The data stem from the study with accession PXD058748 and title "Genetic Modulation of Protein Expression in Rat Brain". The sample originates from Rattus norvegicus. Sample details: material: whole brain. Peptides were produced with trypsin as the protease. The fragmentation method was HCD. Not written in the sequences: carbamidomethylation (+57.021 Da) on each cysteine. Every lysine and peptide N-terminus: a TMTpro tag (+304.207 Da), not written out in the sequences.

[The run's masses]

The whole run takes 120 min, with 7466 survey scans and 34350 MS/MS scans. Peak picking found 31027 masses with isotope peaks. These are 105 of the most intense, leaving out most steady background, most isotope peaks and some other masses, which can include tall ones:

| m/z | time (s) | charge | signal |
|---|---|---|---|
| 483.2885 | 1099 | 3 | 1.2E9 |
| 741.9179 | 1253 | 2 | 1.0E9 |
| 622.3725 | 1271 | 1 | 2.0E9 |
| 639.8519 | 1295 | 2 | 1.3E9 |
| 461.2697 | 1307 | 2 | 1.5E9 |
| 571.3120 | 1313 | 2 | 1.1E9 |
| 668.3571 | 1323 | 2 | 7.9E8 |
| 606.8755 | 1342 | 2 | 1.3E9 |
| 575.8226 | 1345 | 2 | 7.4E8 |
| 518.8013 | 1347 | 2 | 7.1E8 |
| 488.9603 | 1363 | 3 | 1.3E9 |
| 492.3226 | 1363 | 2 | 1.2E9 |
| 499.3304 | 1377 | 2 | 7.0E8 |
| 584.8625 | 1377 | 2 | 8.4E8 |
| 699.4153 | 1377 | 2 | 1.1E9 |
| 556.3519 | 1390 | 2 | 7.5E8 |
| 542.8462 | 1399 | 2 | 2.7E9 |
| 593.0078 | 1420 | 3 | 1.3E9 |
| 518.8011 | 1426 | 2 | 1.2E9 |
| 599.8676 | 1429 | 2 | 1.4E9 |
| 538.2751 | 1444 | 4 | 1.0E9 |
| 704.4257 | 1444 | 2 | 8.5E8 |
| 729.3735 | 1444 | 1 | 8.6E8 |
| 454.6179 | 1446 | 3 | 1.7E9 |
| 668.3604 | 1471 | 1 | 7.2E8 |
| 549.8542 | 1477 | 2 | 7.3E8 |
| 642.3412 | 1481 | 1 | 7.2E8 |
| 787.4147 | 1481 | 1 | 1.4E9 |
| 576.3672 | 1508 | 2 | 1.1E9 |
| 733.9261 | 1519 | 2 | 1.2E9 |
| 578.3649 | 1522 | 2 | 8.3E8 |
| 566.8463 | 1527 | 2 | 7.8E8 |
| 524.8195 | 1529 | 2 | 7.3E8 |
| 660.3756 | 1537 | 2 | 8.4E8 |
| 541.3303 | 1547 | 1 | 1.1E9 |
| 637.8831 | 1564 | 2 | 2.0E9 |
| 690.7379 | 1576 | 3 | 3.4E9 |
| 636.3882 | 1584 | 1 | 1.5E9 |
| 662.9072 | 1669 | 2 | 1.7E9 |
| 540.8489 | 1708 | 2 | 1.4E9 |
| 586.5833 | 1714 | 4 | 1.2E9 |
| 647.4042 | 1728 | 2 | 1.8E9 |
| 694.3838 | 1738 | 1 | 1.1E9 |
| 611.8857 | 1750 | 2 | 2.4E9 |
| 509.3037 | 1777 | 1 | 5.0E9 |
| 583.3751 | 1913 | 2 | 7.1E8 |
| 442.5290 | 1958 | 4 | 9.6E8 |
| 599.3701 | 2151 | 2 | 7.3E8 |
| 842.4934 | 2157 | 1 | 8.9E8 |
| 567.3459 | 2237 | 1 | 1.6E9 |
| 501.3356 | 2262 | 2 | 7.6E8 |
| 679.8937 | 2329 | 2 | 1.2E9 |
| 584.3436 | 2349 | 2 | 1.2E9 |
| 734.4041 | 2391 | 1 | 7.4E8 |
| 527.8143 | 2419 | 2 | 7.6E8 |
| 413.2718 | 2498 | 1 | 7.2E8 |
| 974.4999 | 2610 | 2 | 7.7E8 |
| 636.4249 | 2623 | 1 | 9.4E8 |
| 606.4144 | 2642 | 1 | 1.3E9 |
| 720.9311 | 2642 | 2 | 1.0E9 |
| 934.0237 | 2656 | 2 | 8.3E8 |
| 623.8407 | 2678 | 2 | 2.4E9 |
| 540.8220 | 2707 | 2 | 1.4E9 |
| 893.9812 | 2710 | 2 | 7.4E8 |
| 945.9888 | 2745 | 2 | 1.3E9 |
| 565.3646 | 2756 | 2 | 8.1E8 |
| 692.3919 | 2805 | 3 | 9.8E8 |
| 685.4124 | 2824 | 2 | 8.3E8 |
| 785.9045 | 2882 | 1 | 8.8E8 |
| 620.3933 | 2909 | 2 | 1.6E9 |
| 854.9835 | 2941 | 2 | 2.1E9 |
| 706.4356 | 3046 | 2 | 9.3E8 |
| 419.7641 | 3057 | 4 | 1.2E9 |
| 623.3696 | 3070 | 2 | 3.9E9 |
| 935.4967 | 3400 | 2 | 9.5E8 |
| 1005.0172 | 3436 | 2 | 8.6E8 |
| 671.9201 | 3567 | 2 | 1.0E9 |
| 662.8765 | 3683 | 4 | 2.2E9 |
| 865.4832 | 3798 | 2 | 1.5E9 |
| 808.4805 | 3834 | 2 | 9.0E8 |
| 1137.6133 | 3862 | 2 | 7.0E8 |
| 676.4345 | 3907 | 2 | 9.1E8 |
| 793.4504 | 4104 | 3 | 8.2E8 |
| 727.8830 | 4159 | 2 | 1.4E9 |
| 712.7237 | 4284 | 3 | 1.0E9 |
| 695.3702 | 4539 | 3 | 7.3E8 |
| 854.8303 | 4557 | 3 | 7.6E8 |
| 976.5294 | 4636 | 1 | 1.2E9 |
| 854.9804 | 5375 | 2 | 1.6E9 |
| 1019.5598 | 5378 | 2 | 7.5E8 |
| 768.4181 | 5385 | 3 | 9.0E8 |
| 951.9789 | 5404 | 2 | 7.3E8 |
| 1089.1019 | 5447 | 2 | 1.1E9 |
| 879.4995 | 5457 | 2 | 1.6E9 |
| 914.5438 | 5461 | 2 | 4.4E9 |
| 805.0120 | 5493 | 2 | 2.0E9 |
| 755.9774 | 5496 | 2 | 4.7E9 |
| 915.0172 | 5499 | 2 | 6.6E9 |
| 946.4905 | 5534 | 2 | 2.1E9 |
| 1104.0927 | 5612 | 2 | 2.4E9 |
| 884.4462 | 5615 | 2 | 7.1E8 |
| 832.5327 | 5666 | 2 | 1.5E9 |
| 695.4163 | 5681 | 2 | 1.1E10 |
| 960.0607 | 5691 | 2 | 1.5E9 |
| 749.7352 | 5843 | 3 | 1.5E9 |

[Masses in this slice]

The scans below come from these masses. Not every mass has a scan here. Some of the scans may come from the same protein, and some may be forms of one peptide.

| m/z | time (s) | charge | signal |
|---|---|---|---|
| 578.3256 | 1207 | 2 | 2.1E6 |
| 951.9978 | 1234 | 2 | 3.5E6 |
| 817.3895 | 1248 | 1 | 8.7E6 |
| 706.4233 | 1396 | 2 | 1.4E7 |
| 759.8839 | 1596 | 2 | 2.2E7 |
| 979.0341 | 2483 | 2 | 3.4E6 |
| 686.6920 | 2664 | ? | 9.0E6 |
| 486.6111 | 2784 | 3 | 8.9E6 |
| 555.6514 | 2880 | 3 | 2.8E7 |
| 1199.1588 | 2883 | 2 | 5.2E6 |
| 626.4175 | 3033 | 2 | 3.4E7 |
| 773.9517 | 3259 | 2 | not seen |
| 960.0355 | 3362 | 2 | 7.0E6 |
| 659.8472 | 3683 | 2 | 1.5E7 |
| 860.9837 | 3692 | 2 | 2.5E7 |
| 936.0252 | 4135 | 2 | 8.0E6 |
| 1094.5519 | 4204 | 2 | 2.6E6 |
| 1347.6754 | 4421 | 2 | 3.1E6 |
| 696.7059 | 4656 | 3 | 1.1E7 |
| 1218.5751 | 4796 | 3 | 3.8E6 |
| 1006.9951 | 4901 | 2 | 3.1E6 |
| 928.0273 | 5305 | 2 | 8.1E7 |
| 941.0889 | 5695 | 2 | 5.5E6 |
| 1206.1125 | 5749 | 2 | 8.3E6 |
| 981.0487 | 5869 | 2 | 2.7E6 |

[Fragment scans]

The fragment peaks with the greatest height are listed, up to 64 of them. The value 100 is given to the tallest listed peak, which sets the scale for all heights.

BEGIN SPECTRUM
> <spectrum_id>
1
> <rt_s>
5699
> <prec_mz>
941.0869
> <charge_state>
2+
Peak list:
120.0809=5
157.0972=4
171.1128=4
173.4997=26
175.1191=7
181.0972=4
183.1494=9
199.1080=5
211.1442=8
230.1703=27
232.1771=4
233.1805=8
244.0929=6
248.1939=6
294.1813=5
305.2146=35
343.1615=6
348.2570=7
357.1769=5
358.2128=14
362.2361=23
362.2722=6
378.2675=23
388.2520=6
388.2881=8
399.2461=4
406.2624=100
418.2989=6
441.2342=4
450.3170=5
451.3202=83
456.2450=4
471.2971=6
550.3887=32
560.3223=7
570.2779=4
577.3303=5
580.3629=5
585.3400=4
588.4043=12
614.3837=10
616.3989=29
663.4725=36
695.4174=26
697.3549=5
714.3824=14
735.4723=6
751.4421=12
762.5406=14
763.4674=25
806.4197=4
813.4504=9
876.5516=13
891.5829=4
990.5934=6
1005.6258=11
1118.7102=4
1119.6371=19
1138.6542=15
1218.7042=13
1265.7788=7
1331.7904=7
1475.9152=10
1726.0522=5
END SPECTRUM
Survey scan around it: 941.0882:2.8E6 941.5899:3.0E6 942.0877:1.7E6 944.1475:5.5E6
Candidate peptides:
* TPIFLNEVLVK - 99%
Source protein: Intersectin-1 (Itsn1, Q9WVE9)
Fragment annotation:
* 451.3202 = y1
* 550.3887 = y2
* 663.4725 = y3
* 762.5406 = y4
* 891.5829 = y5
* 1005.6258 = y6
* 1118.7102 = y7
* 1265.7788 = y8
* 1475.9152 = y10
* 406.2624 = b1
* 616.3989 = b3
* 763.4674 = b4
* 876.5516 = b5
* 990.5934 = b6
* 1119.6371 = b7
* 1218.7042 = b8
* 1331.7904 = b9
* 378.2675 = a1
* 588.4043 = a3
* 735.4723 = a4
* 183.1494 = int(PI-CO)
* 211.1442 = int(PI)
* 244.0929 = int(NE)
* 343.1615 = int(NEV)
* 357.1769 = int(LNE)
* 358.2128 = int(PIF)
* 456.2450 = int(LNEV)
* 471.2971 = int(PIFL)
* 585.3400 = int(PIFLN)
* 714.3824 = int(PIFLNE)
* 120.0809 = immonium F
* 305.2146 = whole tag

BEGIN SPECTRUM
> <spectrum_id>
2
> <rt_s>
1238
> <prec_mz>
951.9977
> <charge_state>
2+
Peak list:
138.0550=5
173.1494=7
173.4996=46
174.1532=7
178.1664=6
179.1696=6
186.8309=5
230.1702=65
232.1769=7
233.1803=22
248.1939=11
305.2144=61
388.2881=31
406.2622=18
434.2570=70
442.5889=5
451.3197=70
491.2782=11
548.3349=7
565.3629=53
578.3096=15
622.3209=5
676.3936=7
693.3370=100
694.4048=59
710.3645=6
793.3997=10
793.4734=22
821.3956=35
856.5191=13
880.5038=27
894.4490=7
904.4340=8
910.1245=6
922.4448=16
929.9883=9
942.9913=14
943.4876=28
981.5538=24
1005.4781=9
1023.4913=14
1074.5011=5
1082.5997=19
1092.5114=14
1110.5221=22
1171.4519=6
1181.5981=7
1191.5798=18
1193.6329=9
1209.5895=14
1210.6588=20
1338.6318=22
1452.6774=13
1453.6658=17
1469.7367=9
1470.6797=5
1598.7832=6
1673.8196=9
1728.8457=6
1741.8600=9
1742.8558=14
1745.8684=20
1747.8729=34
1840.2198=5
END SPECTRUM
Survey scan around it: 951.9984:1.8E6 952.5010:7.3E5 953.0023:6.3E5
Candidate peptides:
* EGSDQTTSVENK - 99%
Source protein: PHD finger protein 3 (Phf3, D3ZKI5)
Fragment annotation:
* 451.3197 = y1
* 565.3629 = y2
* 694.4048 = y3
* 793.4734 = y4
* 880.5038 = y5
* 981.5538 = y6
* 1082.5997 = y7
* 1210.6588 = y8
* 1469.7367 = y11
* 434.2570 = b1
* 491.2782 = b2
* 578.3096 = b3
* 693.3370 = b4
* 821.3956 = b5
* 922.4448 = b6
* 1023.4913 = b7
* 1110.5221 = b8
* 1209.5895 = b9
* 1338.6318 = b10
* 1452.6774 = b11
* 548.3349 = y2-NH3
* 676.3936 = y3-H2O
* 1193.6329 = y8-NH3
* 904.4340 = b6-H2O
* 1005.4781 = b7-H2O
* 1092.5114 = b8-H2O
* 1191.5798 = b9-H2O
* 406.2622 = a1
* 793.3997 = a5
* 894.4490 = a6
* 1181.5981 = a9
* 942.9913 = parent-H2O++
* 943.4876 = parent-NH3++
* 305.2144 = whole tag

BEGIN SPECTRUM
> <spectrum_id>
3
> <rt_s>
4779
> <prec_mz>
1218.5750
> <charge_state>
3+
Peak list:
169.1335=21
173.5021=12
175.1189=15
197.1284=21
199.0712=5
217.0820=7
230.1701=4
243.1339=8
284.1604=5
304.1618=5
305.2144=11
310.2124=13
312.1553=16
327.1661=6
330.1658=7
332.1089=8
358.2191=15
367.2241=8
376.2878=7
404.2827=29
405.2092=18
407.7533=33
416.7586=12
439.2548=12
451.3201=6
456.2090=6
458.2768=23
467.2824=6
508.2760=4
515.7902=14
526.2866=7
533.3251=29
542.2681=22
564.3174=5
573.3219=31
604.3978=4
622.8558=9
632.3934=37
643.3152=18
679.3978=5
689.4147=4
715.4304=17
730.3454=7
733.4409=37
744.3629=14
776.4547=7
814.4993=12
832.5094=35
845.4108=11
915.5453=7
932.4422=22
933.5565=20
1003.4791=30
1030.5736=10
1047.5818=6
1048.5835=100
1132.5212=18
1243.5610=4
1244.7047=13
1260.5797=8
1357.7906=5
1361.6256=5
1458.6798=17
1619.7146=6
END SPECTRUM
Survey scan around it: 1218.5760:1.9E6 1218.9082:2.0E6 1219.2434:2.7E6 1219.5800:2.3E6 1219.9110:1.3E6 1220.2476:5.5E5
Candidate peptides:
* VEVTVTDPVLESMSEDCPTQEASTTTHTER - 99%
Source protein: Ankyrin 2 (Ank2, A0A0G2KAS9)
Fragment annotation:
* 175.1189 = y1
* 304.1618 = y2
* 405.2092 = y3
* 542.2681 = y4
* 643.3152 = y5
* 744.3629 = y6
* 845.4108 = y7
* 932.4422 = y8
* 1003.4791 = y9
* 1132.5212 = y10
* 1260.5797 = y11
* 1361.6256 = y12
* 1458.6798 = y13
* 404.2827 = b1
* 533.3251 = b2
* 632.3934 = b3
* 733.4409 = b4
* 832.5094 = b5
* 933.5565 = b6
* 1048.5835 = b7
* 1244.7047 = b9
* 1357.7906 = b10
* 1243.5610 = y11-NH3
* 715.4304 = b4-H2O
* 814.4993 = b5-H2O
* 915.5453 = b6-H2O
* 1030.5736 = b7-H2O
* 376.2878 = a1
* 604.3978 = a3
* 169.1335 = int(PV-CO)
* 197.1284 = int(PV)
* 199.0712 = int(TD-H2O)
* 217.0820 = int(TD)
* 243.1339 = int(LE)
* 310.2124 = int(PVL)
* 312.1553 = int(DPV)
* 327.1661 = int(PTQ)
* 330.1658 = int(EVT)
* 332.1089 = int(SED)
* 439.2548 = int(PVLE)
* 456.2090 = int(PTQE)
* 526.2866 = int(PVLES)
* 305.2144 = whole tag

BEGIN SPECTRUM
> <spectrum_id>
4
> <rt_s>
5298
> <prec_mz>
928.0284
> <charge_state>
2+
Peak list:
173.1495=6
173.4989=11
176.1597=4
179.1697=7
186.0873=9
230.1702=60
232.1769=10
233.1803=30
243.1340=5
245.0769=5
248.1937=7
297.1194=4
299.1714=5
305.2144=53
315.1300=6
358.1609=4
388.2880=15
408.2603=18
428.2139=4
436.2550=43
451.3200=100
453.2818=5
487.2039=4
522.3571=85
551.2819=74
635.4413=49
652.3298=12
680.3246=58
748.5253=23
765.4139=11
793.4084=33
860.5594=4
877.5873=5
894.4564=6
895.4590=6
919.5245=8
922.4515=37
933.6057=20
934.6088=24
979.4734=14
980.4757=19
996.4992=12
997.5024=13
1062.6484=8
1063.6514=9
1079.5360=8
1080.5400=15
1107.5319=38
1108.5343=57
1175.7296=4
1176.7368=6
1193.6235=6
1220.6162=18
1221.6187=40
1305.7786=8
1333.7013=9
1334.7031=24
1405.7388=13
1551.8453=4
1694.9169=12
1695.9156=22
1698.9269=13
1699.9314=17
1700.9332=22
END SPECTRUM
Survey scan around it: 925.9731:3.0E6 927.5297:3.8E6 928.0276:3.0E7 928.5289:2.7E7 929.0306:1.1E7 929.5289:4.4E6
Candidate peptides:
* MDELEGQLLAK - 99%
Source protein: Neuronal pentraxin receptor (Nptxr, O35764)
Fragment annotation:
* 451.3200 = y1
* 522.3571 = y2
* 635.4413 = y3
* 748.5253 = y4
* 933.6057 = y6
* 1062.6484 = y7
* 1175.7296 = y8
* 436.2550 = b1
* 551.2819 = b2
* 680.3246 = b3
* 793.4084 = b4
* 922.4515 = b5
* 979.4734 = b6
* 1107.5319 = b7
* 1220.6162 = b8
* 1333.7013 = b9
* 408.2603 = a1
* 652.3298 = a3
* 765.4139 = a4
* 894.4564 = a5
* 1079.5360 = a7
* 186.0873 = int(GQ)
* 243.1340 = int(EL)
* 245.0769 = int(DE)
* 297.1194 = int(EGQ-H2O)
* 299.1714 = int(GQL)
* 315.1300 = int(EGQ)
* 358.1609 = int(DEL)
* 428.2139 = int(LEGQ)
* 487.2039 = int(DELE)
* 305.2144 = whole tag
* 895.4590 = a5 iso1
* 934.6088 = y6 iso1
* 1063.6514 = y7 iso1

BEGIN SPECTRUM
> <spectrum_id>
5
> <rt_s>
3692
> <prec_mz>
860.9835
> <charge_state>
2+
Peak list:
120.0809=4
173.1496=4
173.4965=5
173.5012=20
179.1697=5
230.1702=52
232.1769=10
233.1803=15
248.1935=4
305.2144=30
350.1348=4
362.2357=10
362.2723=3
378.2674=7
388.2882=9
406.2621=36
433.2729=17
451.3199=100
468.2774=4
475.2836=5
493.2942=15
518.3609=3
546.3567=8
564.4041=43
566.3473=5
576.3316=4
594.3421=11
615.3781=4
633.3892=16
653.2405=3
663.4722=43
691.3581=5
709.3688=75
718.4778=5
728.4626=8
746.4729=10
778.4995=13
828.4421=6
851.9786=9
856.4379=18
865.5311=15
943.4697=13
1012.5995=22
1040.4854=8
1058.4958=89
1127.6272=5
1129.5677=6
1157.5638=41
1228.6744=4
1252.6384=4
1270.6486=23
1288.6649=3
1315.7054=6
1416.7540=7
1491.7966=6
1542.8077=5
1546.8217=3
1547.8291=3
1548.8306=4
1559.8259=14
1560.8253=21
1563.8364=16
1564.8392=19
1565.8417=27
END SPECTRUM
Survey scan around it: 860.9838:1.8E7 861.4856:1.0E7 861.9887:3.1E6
Candidate peptides:
* TSTDFSDVIK - 99%
Source protein: Ankyrin 2 (Ank2, A0A0G2KAS9)
Fragment annotation:
* 451.3199 = y1
* 564.4041 = y2
* 663.4722 = y3
* 778.4995 = y4
* 865.5311 = y5
* 433.2729 = y5++
* 1012.5995 = y6
* 1127.6272 = y7
* 1228.6744 = y8
* 1315.7054 = y9
* 406.2621 = b1
* 493.2942 = b2
* 594.3421 = b3
* 709.3688 = b4
* 856.4379 = b5
* 943.4697 = b6
* 1058.4958 = b7
* 1157.5638 = b8
* 1270.6486 = b9
* 475.2836 = b2-H2O
* 576.3316 = b3-H2O
* 691.3581 = b4-H2O
* 1040.4854 = b7-H2O
* 1252.6384 = b9-H2O
* 378.2674 = a1
* 566.3473 = a3
* 828.4421 = a5
* 1129.5677 = a8
* 851.9786 = parent-H2O++
* 350.1348 = int(DFS)
* 120.0809 = immonium F
* 305.2144 = whole tag

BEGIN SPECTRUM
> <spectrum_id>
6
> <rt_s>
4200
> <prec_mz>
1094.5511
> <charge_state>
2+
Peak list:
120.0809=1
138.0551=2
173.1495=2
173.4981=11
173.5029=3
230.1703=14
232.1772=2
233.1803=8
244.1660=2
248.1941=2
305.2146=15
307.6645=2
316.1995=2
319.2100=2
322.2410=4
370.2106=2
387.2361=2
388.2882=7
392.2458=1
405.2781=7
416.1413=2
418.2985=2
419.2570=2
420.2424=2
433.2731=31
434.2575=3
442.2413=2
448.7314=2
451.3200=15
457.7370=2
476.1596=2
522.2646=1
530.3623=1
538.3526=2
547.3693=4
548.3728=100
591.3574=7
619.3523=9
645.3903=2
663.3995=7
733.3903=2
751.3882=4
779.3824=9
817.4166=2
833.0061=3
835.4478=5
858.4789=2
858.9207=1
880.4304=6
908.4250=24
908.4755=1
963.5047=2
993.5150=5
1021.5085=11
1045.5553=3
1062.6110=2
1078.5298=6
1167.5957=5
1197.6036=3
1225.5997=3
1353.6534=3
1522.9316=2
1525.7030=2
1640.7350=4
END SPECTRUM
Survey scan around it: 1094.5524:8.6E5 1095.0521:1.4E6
Candidate peptides:
* QWCEIGFQGDDPK - 99%
Source protein: ELMO domain containing 1 (Elmod1, A0A8I6GJG9)
Fragment annotation:
* 451.3200 = y1
* 548.3728 = y2
* 663.3995 = y3
* 835.4478 = y5
* 963.5047 = y6
* 1167.5957 = y8
* 433.2731 = b1
* 619.3523 = b2
* 779.3824 = b3
* 908.4250 = b4
* 1021.5085 = b5
* 1078.5298 = b6
* 1225.5997 = b7
* 1353.6534 = b8
* 1525.7030 = b10
* 1640.7350 = b11
* 530.3623 = y2-H2O
* 645.3903 = y3-H2O
* 405.2781 = a1
* 591.3574 = a2
* 751.3882 = a3
* 880.4304 = a4
* 993.5150 = a5
* 1197.6036 = a7
* 416.1413 = int(QGDD)
* 476.1596 = int(WCE)
* 120.0809 = immonium F
* 305.2146 = whole tag

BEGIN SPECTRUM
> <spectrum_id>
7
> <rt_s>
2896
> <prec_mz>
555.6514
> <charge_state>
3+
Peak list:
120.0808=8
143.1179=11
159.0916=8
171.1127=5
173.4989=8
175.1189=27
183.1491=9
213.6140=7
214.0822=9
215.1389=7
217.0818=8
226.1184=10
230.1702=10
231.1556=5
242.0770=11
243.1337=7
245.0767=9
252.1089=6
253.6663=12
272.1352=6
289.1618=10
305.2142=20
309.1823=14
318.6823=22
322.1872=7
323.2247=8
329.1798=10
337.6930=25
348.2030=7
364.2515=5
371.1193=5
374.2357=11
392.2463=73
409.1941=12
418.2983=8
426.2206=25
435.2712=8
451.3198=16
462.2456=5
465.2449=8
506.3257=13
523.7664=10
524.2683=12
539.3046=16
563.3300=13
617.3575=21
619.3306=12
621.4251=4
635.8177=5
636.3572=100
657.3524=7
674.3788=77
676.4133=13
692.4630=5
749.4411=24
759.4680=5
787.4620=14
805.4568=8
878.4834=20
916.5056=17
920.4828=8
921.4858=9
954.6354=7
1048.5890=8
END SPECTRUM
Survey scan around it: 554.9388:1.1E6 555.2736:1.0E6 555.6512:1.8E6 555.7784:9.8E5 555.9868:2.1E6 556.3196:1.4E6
Candidate peptides:
* SPQGLELPLHNR - 99%
Source protein: Ankyrin 2 (Ank2, A0A0G2KAS9)
Fragment annotation:
* 175.1189 = y1
* 289.1618 = y2
* 426.2206 = y3
* 213.6140 = y3++
* 539.3046 = y4
* 636.3572 = y5
* 318.6823 = y5++
* 749.4411 = y6
* 878.4834 = y7
* 1048.5890 = y9
* 392.2463 = b1
* 617.3575 = b3
* 674.3788 = b4
* 787.4620 = b5
* 916.5056 = b6
* 272.1352 = y2-NH3
* 409.1941 = y3-NH3
* 619.3306 = y5-NH3
* 657.3524 = b4-NH3
* 364.2515 = a1
* 759.4680 = a5
* 143.1179 = int(GL-CO)
* 171.1127 = int(GL)
* 215.1389 = int(LE-CO)
* 226.1184 = int(PQ)
* 243.1337 = int(LE)
* 252.1089 = int(HN)
* 348.2030 = int(PLH)
* 462.2456 = int(PLHN)
* 305.2142 = whole tag

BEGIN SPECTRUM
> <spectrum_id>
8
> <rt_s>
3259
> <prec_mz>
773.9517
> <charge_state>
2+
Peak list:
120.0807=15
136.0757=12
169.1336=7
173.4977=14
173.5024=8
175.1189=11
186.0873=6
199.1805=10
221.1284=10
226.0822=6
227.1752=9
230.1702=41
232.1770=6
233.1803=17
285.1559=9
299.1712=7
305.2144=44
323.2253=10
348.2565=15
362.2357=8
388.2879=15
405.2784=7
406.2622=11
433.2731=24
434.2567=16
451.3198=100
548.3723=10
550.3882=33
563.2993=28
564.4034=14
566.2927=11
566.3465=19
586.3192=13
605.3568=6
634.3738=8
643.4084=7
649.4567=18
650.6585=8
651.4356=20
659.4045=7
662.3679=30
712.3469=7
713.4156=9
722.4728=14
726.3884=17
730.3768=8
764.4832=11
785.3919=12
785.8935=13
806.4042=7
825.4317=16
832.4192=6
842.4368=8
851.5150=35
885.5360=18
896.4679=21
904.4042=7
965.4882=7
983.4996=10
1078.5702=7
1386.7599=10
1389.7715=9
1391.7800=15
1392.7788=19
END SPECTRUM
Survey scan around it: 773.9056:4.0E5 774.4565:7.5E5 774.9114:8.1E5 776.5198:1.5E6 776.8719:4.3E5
Candidate peptides:
* EEVYASLK - 99%
Source protein: PHD finger protein 3 (Phf3, D3ZKI5)
Fragment annotation:
* 451.3198 = y1
* 564.4034 = y2
* 651.4356 = y3
* 722.4728 = y4
* 885.5360 = y5
* 434.2567 = b1
* 563.2993 = b2
* 662.3679 = b3
* 825.4317 = b4
* 896.4679 = b5
* 983.4996 = b6
* 965.4882 = b6-H2O
* 1078.5702 = b7-H2O
* 406.2622 = a1
* 634.3738 = a3
* 136.0757 = immonium Y
* 305.2144 = whole tag

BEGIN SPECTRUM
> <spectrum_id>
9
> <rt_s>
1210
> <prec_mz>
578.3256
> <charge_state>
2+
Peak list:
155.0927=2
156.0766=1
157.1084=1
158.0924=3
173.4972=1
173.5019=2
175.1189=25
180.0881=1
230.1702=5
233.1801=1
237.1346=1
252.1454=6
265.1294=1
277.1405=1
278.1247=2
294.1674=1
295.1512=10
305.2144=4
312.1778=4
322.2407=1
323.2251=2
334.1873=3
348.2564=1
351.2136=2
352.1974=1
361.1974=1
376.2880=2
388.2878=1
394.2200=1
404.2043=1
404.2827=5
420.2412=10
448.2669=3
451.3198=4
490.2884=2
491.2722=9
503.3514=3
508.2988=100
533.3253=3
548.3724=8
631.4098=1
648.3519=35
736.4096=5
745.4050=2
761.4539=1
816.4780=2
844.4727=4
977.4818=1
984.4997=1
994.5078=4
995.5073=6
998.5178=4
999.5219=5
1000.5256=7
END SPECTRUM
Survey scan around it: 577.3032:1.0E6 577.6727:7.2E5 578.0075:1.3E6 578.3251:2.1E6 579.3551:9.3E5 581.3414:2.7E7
Candidate peptides:
* DIDPVHR - 99%
Source protein: Phosphorylase b kinase regulatory subunit (Phkb, Q5RKH5)
Fragment annotation:
* 175.1189 = y1
* 312.1778 = y2
* 508.2988 = y4
* 736.4096 = y6
* 420.2412 = b1
* 533.3253 = b2
* 648.3519 = b3
* 745.4050 = b4
* 844.4727 = b5
* 491.2722 = b6++
* 157.1084 = y1-H2O
* 158.0924 = y1-NH3
* 294.1674 = y2-H2O
* 295.1512 = y2-NH3
* 394.2200 = y3-NH3
* 490.2884 = y4-H2O
* 816.4780 = a5
* 237.1346 = int(VH)
* 334.1873 = int(PVH)
* 305.2144 = whole tag

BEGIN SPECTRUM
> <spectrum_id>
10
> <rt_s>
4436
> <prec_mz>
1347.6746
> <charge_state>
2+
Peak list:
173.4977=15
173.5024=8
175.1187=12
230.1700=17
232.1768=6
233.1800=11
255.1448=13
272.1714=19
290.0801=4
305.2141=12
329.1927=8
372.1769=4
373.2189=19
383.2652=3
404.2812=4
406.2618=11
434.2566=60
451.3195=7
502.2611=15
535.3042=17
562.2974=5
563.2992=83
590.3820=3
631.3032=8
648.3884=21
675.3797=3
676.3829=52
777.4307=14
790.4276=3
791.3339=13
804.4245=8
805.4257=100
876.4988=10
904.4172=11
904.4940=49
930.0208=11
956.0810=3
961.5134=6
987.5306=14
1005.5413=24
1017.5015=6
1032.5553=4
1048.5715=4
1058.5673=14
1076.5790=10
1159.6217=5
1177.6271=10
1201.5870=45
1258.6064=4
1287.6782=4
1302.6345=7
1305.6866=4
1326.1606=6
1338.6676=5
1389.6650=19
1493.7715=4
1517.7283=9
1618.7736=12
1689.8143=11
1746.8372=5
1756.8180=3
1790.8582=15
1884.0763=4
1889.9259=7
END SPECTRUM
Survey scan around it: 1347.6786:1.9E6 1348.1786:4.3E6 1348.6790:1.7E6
Candidate peptides:
* EEIEVTATQSTPSLLCEETPR - 99%
Source protein: Microtubule-associated protein (Map4, A0A8I5ZRQ1)
Fragment annotation:
* 175.1187 = y1
* 272.1714 = y2
* 373.2189 = y3
* 502.2611 = y4
* 631.3032 = y5
* 791.3339 = y6
* 904.4172 = y7
* 1017.5015 = y8
* 1201.5870 = y10
* 1302.6345 = y11
* 1389.6650 = y12
* 1517.7283 = y13
* 1618.7736 = y14
* 1689.8143 = y15
* 1790.8582 = y16
* 1889.9259 = y17
* 434.2566 = b1
* 563.2992 = b2
* 676.3829 = b3
* 805.4257 = b4
* 904.4940 = b5
* 1005.5413 = b6
* 1076.5790 = b7
* 1177.6271 = b8
* 1305.6866 = b9
* 1493.7715 = b11
* 255.1448 = y2-NH3
* 987.5306 = b6-H2O
* 1058.5673 = b7-H2O
* 1159.6217 = b8-H2O
* 1287.6782 = b9-H2O
* 406.2618 = a1
* 535.3042 = a2
* 648.3884 = a3
* 777.4307 = a4
* 876.4988 = a5
* 1338.6676 = parent-H2O++
* 290.0801 = int(CE)
* 372.1769 = int(EIE)
* 305.2141 = whole tag

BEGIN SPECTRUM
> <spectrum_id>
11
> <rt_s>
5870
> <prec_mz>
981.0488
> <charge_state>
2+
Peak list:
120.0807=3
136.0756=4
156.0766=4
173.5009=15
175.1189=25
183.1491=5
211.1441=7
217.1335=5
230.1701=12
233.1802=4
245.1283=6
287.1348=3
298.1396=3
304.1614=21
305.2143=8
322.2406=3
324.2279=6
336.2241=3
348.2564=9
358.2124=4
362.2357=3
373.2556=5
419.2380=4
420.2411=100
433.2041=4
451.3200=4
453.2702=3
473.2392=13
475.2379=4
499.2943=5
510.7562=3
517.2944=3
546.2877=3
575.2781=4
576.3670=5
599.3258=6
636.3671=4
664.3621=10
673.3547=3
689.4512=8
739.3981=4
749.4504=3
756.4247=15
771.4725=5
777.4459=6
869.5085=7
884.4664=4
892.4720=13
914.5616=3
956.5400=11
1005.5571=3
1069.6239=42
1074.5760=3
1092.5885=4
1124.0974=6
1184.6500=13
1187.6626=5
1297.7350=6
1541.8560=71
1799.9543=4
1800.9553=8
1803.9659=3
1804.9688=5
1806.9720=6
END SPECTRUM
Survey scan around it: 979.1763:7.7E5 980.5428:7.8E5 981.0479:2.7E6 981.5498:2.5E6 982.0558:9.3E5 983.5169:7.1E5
Candidate peptides:
* DPFIDISLPIIEER - 99%
Source protein: Ubiquitin carboxyl-terminal hydrolase (Usp45, A0A0G2K4S7)
Fragment annotation:
* 175.1189 = y1
* 304.1614 = y2
* 433.2041 = y3
* 546.2877 = y4
* 756.4247 = y6
* 869.5085 = y7
* 956.5400 = y8
* 1069.6239 = y9
* 1184.6500 = y10
* 1297.7350 = y11
* 1541.8560 = y13
* 420.2411 = b1
* 517.2944 = b2
* 664.3621 = b3
* 777.4459 = b4
* 892.4720 = b5
* 1005.5571 = b6
* 1092.5885 = b7
* 287.1348 = y2-NH3
* 739.3981 = y6-NH3
* 1074.5760 = b7-H2O
* 1187.6626 = b8-H2O
* 636.3671 = a3
* 749.4504 = a4
* 183.1491 = int(LP-CO)
* 211.1441 = int(LP)
* 217.1335 = int(PF-CO)
* 245.1283 = int(PF)
* 324.2279 = int(LPI)
* 358.2124 = int(PFI)
* 453.2702 = int(PIIE)
* 473.2392 = int(PFID)
* 673.3547 = int(PFIDIS)
* 120.0807 = immonium F
* 305.2143 = whole tag

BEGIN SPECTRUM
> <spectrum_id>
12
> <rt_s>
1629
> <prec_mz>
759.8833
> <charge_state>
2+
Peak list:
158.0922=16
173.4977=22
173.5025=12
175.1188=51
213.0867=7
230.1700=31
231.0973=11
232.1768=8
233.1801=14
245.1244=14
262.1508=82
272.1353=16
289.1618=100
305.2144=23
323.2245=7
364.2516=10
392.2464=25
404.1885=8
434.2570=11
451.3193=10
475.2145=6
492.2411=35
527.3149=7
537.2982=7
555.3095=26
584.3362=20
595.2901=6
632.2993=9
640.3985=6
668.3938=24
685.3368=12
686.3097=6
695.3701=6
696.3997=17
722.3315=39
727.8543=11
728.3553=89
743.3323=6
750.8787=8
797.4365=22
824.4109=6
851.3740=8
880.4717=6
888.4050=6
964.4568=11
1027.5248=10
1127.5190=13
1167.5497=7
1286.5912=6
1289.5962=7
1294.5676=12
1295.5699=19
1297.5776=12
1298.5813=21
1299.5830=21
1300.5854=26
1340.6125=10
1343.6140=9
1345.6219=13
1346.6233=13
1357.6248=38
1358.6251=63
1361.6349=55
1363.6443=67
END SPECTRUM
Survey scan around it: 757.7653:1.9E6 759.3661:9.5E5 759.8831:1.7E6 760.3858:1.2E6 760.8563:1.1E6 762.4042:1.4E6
Candidate peptides:
* SYIETETESR - 99%
Source protein: Ankyrin 2 (Ank2, A0A0G2KAS9)
Fragment annotation:
* 175.1188 = y1
* 262.1508 = y2
* 492.2411 = y4
* 722.3315 = y6
* 851.3740 = y7
* 964.4568 = y8
* 1127.5190 = y9
* 392.2464 = b1
* 555.3095 = b2
* 668.3938 = b3
* 797.4365 = b4
* 1027.5248 = b6
* 158.0922 = y1-NH3
* 245.1244 = y2-NH3
* 475.2145 = y4-NH3
* 537.2982 = b2-H2O
* 880.4717 = b5-H2O
* 364.2516 = a1
* 527.3149 = a2
* 640.3985 = a3
* 750.8787 = parent-H2O++
* 305.2144 = whole tag

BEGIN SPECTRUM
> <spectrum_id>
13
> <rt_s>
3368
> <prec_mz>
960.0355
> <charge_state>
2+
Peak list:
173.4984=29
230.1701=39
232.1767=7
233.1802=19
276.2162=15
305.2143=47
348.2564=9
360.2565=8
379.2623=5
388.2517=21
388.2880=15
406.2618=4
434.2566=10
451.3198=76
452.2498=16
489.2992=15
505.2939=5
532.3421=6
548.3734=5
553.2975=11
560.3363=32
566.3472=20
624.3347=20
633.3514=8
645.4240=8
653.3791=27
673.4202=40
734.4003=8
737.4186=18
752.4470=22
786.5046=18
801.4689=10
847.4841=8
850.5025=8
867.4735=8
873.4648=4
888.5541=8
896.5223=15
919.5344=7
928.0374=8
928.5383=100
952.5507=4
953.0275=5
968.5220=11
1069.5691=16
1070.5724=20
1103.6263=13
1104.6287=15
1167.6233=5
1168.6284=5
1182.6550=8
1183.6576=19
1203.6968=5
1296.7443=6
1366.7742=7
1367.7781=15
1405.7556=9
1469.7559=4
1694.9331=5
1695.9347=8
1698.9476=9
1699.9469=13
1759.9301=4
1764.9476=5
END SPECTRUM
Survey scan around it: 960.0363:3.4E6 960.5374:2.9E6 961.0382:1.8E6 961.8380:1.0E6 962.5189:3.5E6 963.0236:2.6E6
Candidate peptides:
* M(ox)TAILTTDVSDK - 99%
Source protein: Ankyrin 2 (Ank2, A0A0G2KAS9)
Fragment annotation:
* 451.3198 = y1
* 566.3472 = y2
* 653.3791 = y3
* 752.4470 = y4
* 867.4735 = y5
* 968.5220 = y6
* 1069.5691 = y7
* 1182.6550 = y8
* 1366.7742 = y10
* 452.2498 = b1
* 553.2975 = b2
* 624.3347 = b3
* 737.4186 = b4
* 850.5025 = b5
* 1167.6233 = b8
* 489.2992 = b2-CH4SO
* 560.3363 = b3-CH4SO
* 673.4202 = b4-CH4SO
* 786.5046 = b5-CH4SO
* 1103.6263 = b8-CH4SO
* 928.0374 = parent-CH4SO++
* 305.2143 = whole tag
* 1070.5724 = y7 iso1
* 1104.6287 = b8-CH4SO iso1
* 1168.6284 = b8 iso1

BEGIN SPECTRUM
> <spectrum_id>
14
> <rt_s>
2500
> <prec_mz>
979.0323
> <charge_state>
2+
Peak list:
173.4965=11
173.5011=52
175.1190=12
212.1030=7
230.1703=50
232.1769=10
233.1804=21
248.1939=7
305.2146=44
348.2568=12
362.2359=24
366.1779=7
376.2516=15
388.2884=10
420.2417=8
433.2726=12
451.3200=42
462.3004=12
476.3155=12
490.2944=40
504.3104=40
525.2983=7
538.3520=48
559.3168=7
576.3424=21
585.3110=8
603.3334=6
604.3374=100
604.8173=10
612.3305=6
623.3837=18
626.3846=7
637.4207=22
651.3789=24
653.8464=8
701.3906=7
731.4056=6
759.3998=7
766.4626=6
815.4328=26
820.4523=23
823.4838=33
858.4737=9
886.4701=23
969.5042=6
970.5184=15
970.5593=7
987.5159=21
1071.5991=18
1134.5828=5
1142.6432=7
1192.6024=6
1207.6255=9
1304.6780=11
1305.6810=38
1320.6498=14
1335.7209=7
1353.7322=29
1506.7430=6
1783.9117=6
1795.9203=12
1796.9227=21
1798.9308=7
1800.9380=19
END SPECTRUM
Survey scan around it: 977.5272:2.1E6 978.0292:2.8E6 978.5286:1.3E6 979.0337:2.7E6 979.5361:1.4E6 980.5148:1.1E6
Candidate peptides:
* GQNPNATFGEVSK - 99%
Source protein: TOX high mobility group box family member 3 (Tox3, B7SBD2) (or a close relative)
Fragment annotation:
* 451.3200 = y1
* 538.3520 = y2
* 637.4207 = y3
* 766.4626 = y4
* 823.4838 = y5
* 970.5593 = y6
* 1071.5991 = y7
* 1142.6432 = y8
* 1353.7322 = y10
* 362.2359 = b1
* 490.2944 = b2
* 604.3374 = b3
* 701.3906 = b4
* 815.4328 = b5
* 886.4701 = b6
* 987.5159 = b7
* 1134.5828 = b8
* 1320.6498 = b10
* 1506.7430 = b12
* 1335.7209 = y10-H2O
* 969.5042 = b7-H2O
* 462.3004 = a2
* 576.3424 = a3
* 858.4737 = a6
* 970.5184 = parent-NH3++
* 212.1030 = int(NP)
* 305.2146 = whole tag

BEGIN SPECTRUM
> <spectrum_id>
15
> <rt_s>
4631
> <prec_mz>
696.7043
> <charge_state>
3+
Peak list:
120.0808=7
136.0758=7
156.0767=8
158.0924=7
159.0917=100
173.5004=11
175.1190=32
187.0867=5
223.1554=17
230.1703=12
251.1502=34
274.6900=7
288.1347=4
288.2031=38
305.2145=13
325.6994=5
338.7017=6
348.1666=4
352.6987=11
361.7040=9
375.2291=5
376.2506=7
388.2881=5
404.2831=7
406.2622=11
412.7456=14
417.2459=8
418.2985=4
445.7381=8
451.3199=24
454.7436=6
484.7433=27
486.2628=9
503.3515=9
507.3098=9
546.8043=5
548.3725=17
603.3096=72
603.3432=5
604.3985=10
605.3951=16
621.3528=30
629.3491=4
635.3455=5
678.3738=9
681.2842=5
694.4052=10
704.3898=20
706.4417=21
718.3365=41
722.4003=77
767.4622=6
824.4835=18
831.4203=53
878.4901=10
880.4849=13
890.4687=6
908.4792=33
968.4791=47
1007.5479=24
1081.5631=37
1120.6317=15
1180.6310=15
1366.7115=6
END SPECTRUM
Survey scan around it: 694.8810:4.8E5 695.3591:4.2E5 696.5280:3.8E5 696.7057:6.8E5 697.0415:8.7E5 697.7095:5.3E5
Candidate peptides:
* TTNTWVLHLDGEELR - 99%
Source protein: Fas apoptotic inhibitory molecule 1 (Faim, Q8R5H8)
Fragment annotation:
* 175.1190 = y1
* 288.2031 = y2
* 417.2459 = y3
* 603.3096 = y5
* 718.3365 = y6
* 831.4203 = y7
* 968.4791 = y8
* 484.7433 = y8++
* 1081.5631 = y9
* 1180.6310 = y10
* 1366.7115 = y11
* 406.2622 = b1
* 507.3098 = b2
* 621.3528 = b3
* 722.4003 = b4
* 908.4792 = b5
* 1007.5479 = b6
* 1120.6317 = b7
* 629.3491 = b8++
* 158.0924 = y1-NH3
* 603.3432 = b3-H2O
* 704.3898 = b4-H2O
* 890.4687 = b5-H2O
* 694.4052 = a4
* 880.4849 = a5
* 223.1554 = int(LH-CO)
* 251.1502 = int(LH)
* 288.1347 = int(TW)
* 159.0917 = immonium W
* 305.2145 = whole tag

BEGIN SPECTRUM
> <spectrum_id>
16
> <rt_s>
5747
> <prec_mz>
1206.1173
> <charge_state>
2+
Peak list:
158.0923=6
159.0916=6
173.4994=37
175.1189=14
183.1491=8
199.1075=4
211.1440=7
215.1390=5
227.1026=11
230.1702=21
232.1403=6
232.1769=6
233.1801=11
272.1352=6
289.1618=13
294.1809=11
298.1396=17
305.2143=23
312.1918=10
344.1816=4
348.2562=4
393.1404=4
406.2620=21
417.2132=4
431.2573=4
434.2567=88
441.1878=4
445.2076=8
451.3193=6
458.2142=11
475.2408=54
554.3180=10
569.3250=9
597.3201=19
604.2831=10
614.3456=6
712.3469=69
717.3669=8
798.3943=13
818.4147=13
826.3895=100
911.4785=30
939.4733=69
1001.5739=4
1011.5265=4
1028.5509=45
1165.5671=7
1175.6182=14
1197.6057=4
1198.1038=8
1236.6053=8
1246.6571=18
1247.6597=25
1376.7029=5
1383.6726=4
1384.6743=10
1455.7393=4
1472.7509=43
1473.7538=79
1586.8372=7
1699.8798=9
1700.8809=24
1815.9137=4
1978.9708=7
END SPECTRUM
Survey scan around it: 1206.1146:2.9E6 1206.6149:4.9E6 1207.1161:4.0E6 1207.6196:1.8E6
Candidate peptides:
* EYDNLPEAFPITLEWGGR - 99%
Source protein: Deubiquitinating protein VCPIP1 (Vcpip1, Q8CF97)
Fragment annotation:
* 175.1189 = y1
* 232.1403 = y2
* 289.1618 = y3
* 475.2408 = y4
* 604.2831 = y5
* 717.3669 = y6
* 818.4147 = y7
* 1028.5509 = y9
* 1175.6182 = y10
* 1246.6571 = y11
* 1472.7509 = y13
* 1699.8798 = y15
* 434.2567 = b1
* 597.3201 = b2
* 712.3469 = b3
* 826.3895 = b4
* 939.4733 = b5
* 1165.5671 = b7
* 1236.6053 = b8
* 1383.6726 = b9
* 158.0923 = y1-NH3
* 272.1352 = y3-NH3
* 458.2142 = y4-NH3
* 1011.5265 = y9-NH3
* 406.2620 = a1
* 569.3250 = a2
* 798.3943 = a4
* 911.4785 = a5
* 1197.6057 = parent-NH3++
* 183.1491 = int(LP-CO)
* 199.1075 = int(PE-CO)
* 211.1440 = int(LP)
* 215.1390 = int(IT)
* 227.1026 = int(PE)
* 294.1809 = int(PIT-H2O)
* 298.1396 = int(PEA)
* 312.1918 = int(PIT)
* 344.1816 = int(TLE)
* 393.1404 = int(YDN)
* 445.2076 = int(PEAF)
* 554.3180 = int(PITLE)
* 159.0916 = immonium W
* 305.2143 = whole tag
* 1198.1038 = parent-NH3++ iso1
* 1247.6597 = y11 iso1

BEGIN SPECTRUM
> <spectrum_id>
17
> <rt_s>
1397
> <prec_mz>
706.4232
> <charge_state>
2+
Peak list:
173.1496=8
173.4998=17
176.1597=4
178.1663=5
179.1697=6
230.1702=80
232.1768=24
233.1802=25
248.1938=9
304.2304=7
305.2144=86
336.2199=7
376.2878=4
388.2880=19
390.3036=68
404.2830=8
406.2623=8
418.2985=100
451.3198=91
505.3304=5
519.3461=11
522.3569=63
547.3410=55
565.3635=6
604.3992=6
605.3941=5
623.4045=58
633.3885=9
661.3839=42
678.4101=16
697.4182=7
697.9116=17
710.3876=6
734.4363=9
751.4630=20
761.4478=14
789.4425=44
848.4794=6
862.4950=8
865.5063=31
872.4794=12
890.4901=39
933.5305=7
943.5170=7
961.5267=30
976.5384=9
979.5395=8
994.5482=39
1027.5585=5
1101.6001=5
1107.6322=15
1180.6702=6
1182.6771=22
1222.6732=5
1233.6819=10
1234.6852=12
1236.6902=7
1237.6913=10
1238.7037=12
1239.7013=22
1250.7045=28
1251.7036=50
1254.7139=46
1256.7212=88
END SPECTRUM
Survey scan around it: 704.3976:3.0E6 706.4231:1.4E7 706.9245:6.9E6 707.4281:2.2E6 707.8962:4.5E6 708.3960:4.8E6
Candidate peptides:
* IENQTAK - 99%
Source protein: Ankyrin 2 (Ank2, A0A0G2KAS9)
Fragment annotation:
* 451.3198 = y1
* 522.3569 = y2
* 623.4045 = y3
* 751.4630 = y4
* 865.5063 = y5
* 994.5482 = y6
* 418.2985 = b1
* 547.3410 = b2
* 661.3839 = b3
* 789.4425 = b4
* 890.4901 = b5
* 961.5267 = b6
* 505.3304 = y2-NH3
* 605.3941 = y3-H2O
* 734.4363 = y4-NH3
* 848.4794 = y5-NH3
* 976.5384 = y6-H2O
* 872.4794 = b5-H2O
* 943.5170 = b6-H2O
* 390.3036 = a1
* 519.3461 = a2
* 633.3885 = a3
* 761.4478 = a4
* 862.4950 = a5
* 933.5305 = a6
* 697.4182 = parent-H2O++
* 697.9116 = parent-NH3++
* 305.2144 = whole tag

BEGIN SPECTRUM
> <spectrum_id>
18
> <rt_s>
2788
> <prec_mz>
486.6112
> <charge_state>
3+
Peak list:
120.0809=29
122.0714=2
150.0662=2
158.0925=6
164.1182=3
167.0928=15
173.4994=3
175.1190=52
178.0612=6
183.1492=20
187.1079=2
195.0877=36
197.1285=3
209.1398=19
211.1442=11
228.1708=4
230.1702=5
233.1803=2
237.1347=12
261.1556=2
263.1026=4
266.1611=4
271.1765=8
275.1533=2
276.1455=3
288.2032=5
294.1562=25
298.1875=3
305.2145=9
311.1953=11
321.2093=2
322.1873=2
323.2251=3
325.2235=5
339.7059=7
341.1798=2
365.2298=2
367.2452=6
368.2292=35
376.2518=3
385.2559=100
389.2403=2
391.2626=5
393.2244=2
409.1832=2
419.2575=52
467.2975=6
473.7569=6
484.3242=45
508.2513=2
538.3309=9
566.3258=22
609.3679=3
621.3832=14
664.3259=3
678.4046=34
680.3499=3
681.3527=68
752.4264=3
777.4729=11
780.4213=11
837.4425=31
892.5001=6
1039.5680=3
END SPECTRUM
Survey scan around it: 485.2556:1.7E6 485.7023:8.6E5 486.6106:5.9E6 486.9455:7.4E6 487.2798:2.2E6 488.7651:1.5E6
Candidate peptides:
* NFDVGHVPIR - 99%
Source protein: Methionine aminopeptidase 2 (Metap2, P38062)
Fragment annotation:
* 175.1190 = y1
* 288.2032 = y2
* 385.2559 = y3
* 484.3242 = y4
* 621.3832 = y5
* 311.1953 = y5++
* 678.4046 = y6
* 339.7059 = y6++
* 777.4729 = y7
* 389.2403 = y7++
* 892.5001 = y8
* 1039.5680 = y9
* 419.2575 = b1
* 566.3258 = b2
* 681.3527 = b3
* 780.4213 = b4
* 837.4425 = b5
* 158.0925 = y1-NH3
* 271.1765 = y2-NH3
* 367.2452 = y3-H2O
* 368.2292 = y3-NH3
* 467.2975 = y4-NH3
* 664.3259 = b3-NH3
* 391.2626 = a1
* 538.3309 = a2
* 752.4264 = a4
* 167.0928 = int(GH-CO)
* 183.1492 = int(PI-CO)
* 195.0877 = int(GH)
* 197.1285 = int(VP)
* 209.1398 = int(HV-CO)
* 211.1442 = int(PI)
* 237.1347 = int(HV)
* 263.1026 = int(FD)
* 294.1562 = int(VGH)
* 393.2244 = int(VGHV)
* 409.1832 = int(DVGH)
* 120.0809 = immonium F
* 305.2145 = whole tag

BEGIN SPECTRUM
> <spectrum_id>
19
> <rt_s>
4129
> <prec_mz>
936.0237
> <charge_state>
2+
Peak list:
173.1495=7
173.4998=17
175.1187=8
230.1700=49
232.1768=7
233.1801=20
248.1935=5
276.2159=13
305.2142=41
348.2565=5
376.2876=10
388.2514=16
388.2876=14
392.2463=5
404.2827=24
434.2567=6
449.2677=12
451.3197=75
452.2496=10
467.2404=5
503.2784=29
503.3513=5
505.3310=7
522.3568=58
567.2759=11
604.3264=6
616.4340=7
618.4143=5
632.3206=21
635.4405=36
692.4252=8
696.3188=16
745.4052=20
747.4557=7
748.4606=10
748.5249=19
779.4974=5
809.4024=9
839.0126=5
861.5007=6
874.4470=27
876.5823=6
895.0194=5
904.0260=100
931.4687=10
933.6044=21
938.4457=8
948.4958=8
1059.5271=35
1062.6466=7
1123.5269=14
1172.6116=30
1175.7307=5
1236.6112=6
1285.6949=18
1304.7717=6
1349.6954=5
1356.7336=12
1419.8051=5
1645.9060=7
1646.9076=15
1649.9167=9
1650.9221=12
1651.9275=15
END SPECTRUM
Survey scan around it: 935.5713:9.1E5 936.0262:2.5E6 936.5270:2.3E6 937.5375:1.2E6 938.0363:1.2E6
Compared with scan 4, this peptide measures about 15.99 Da heavier. Recurring here: scan 4's y1, y2, y3, y4, y6, y7 and y8. Shifted by that mass: that scan's b1 to 452.2496, b2 to 567.2759, b3 to 696.3188, b4 to 809.4024, b5 to 938.4457.
Candidate peptides:
* M(ox)DELEGQLLAK - 99%
Source protein: Neuronal pentraxin receptor (Nptxr, O35764)
Fragment annotation:
* 451.3197 = y1
* 522.3568 = y2
* 635.4405 = y3
* 748.5249 = y4
* 876.5823 = y5
* 933.6044 = y6
* 1062.6466 = y7
* 1175.7307 = y8
* 1304.7717 = y9
* 1419.8051 = y10
* 452.2496 = b1
* 567.2759 = b2
* 696.3188 = b3
* 809.4024 = b4
* 938.4457 = b5
* 1123.5269 = b7
* 1236.6112 = b8
* 1349.6954 = b9
* 505.3310 = y2-NH3
* 618.4143 = y3-NH3
* 503.2784 = b2-CH4SO
* 632.3206 = b3-CH4SO
* 745.4052 = b4-CH4SO
* 874.4470 = b5-CH4SO
* 931.4687 = b6-CH4SO
* 1059.5271 = b7-CH4SO
* 1172.6116 = b8-CH4SO
* 1285.6949 = b9-CH4SO
* 1356.7336 = b10-CH4SO
* 904.0260 = parent-CH4SO++
* 305.2142 = whole tag

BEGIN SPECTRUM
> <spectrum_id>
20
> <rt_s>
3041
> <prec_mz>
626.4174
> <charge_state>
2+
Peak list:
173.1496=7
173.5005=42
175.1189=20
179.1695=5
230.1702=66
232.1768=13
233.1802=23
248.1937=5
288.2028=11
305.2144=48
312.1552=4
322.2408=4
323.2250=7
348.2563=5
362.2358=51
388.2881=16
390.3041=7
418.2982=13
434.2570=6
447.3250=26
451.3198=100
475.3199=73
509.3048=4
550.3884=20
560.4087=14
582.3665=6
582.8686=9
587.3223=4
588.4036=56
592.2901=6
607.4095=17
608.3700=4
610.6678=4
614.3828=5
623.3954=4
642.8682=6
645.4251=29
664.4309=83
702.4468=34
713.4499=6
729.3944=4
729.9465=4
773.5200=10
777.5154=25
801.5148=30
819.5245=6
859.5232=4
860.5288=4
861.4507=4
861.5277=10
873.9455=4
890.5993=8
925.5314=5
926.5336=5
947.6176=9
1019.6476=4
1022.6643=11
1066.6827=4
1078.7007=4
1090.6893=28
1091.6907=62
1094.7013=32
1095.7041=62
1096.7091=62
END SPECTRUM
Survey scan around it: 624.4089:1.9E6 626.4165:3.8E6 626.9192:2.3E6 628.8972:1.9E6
Candidate peptides:
* GIIGGVK - 80%
* GLIGGVK - 20%
Source protein: Phosphorylase b kinase regulatory subunit (Phkb, Q5RKH5)
Fragment annotation (first sequence):
* 451.3198 = y1
* 550.3884 = y2
* 607.4095 = y3
* 664.4309 = y4
* 777.5154 = y5
* 890.5993 = y6
* 362.2358 = b1
* 475.3199 = b2
* 588.4036 = b3
* 645.4251 = b4
* 702.4468 = b5
* 801.5148 = b6
* 447.3250 = a2
* 560.4087 = a3
* 773.5200 = a6
* 305.2144 = whole tag

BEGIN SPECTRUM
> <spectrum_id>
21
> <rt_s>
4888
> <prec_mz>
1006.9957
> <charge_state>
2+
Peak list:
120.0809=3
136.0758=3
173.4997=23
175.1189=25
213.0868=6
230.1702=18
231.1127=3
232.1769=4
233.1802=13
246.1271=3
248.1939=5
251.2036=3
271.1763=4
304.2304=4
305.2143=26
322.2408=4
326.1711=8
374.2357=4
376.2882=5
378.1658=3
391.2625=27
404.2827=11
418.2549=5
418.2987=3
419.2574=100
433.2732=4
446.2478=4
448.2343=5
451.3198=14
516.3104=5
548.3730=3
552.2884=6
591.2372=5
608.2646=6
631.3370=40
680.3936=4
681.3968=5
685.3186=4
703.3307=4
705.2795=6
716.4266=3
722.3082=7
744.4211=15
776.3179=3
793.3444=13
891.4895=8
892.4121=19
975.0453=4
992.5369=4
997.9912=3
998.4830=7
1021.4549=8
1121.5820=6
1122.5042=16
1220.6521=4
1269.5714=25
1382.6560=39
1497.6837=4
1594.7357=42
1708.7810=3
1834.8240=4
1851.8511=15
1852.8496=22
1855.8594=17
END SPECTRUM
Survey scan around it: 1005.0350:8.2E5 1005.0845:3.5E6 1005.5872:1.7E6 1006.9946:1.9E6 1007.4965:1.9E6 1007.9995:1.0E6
Candidate peptides:
* NPDIFTEVANCCIR - 99%
Source protein: E3 ubiquitin-protein ligase HUWE1 (Huwe1, P51593)
Fragment annotation:
* 175.1189 = y1
* 448.2343 = y3
* 608.2646 = y4
* 722.3082 = y5
* 793.3444 = y6
* 892.4121 = y7
* 1021.4549 = y8
* 1122.5042 = y9
* 1269.5714 = y10
* 1382.6560 = y11
* 1497.6837 = y12
* 1594.7357 = y13
* 419.2574 = b1
* 516.3104 = b2
* 631.3370 = b3
* 744.4211 = b4
* 891.4895 = b5
* 992.5369 = b6
* 1121.5820 = b7
* 1220.6521 = b8
* 271.1763 = y2-NH3
* 591.2372 = y4-NH3
* 705.2795 = y5-NH3
* 776.3179 = y6-NH3
* 391.2625 = a1
* 716.4266 = a4
* 997.9912 = parent-H2O++
* 998.4830 = parent-NH3++
* 213.0868 = int(PD)
* 326.1711 = int(PDI)
* 378.1658 = int(FTE)
* 703.3307 = int(PDIFTE)
* 120.0809 = immonium F
* 305.2143 = whole tag

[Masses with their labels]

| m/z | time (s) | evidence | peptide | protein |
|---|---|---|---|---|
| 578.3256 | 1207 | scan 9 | DIDPVHR | Phkb |
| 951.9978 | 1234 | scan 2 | EGSDQTTSVENK | Phf3 |
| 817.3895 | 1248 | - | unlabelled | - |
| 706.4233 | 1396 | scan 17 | IENQTAK | Ank2 |
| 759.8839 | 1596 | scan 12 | SYIETETESR | Ank2 |
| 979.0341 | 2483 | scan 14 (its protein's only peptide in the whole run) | GQNPNATFGEVSK | Tox3 (or a close relative) (rests on one peptide) |
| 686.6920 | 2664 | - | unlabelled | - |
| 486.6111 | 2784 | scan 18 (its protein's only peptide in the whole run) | NFDVGHVPIR | Metap2 (rests on one peptide) |
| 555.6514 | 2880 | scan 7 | SPQGLELPLHNR | Ank2 |
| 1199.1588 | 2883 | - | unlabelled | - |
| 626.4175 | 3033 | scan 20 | GIIGGVK (I or L uncertain) | Phkb |
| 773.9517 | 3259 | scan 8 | EEVYASLK | Phf3 |
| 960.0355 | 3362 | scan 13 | M(ox)TAILTTDVSDK | Ank2 |
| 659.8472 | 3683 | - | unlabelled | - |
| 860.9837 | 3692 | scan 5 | TSTDFSDVIK | Ank2 |
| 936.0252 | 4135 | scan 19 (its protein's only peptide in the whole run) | M(ox)DELEGQLLAK | Nptxr (rests on one peptide) |
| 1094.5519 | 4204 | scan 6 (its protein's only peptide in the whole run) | QWCEIGFQGDDPK | Elmod1 (rests on one peptide) |
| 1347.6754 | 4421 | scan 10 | EEIEVTATQSTPSLLCEETPR | Map4 |
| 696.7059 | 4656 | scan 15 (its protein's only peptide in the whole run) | TTNTWVLHLDGEELR | Faim (rests on one peptide) |
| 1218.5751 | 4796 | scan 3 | VEVTVTDPVLESMSEDCPTQEASTTTHTER | Ank2 |
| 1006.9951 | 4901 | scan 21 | NPDIFTEVANCCIR | Huwe1 |
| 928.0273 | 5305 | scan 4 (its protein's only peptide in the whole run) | MDELEGQLLAK | Nptxr (rests on one peptide) |
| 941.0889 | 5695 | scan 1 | TPIFLNEVLVK | Itsn1 |
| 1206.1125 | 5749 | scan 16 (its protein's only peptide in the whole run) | EYDNLPEAFPITLEWGGR | Vcpip1 (rests on one peptide) |
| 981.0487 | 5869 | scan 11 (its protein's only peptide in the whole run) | DPFIDISLPIIEER | Usp45 (rests on one peptide) |

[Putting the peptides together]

- Scans 2 and 8: 2 peptides of PHD finger protein 3 (Phf3, D3ZKI5). These scans cover residues 182-189 and 679-690 of its 2020 residues.
- Scans 3, 5, 7, 12, 13 and 17: 6 peptides of Ankyrin 2 (Ank2, A0A0G2KAS9). These scans cover residues 1532-1543, 2053-2059, 2149-2158, 2417-2428, 2885-2914 and 3416-3425 of its 4013 residues.
- Scans 9 and 20: 2 peptides of Phosphorylase b kinase regulatory subunit (Phkb, Q5RKH5). These scans cover residues 463-469 and 644-650 of its 1100 residues.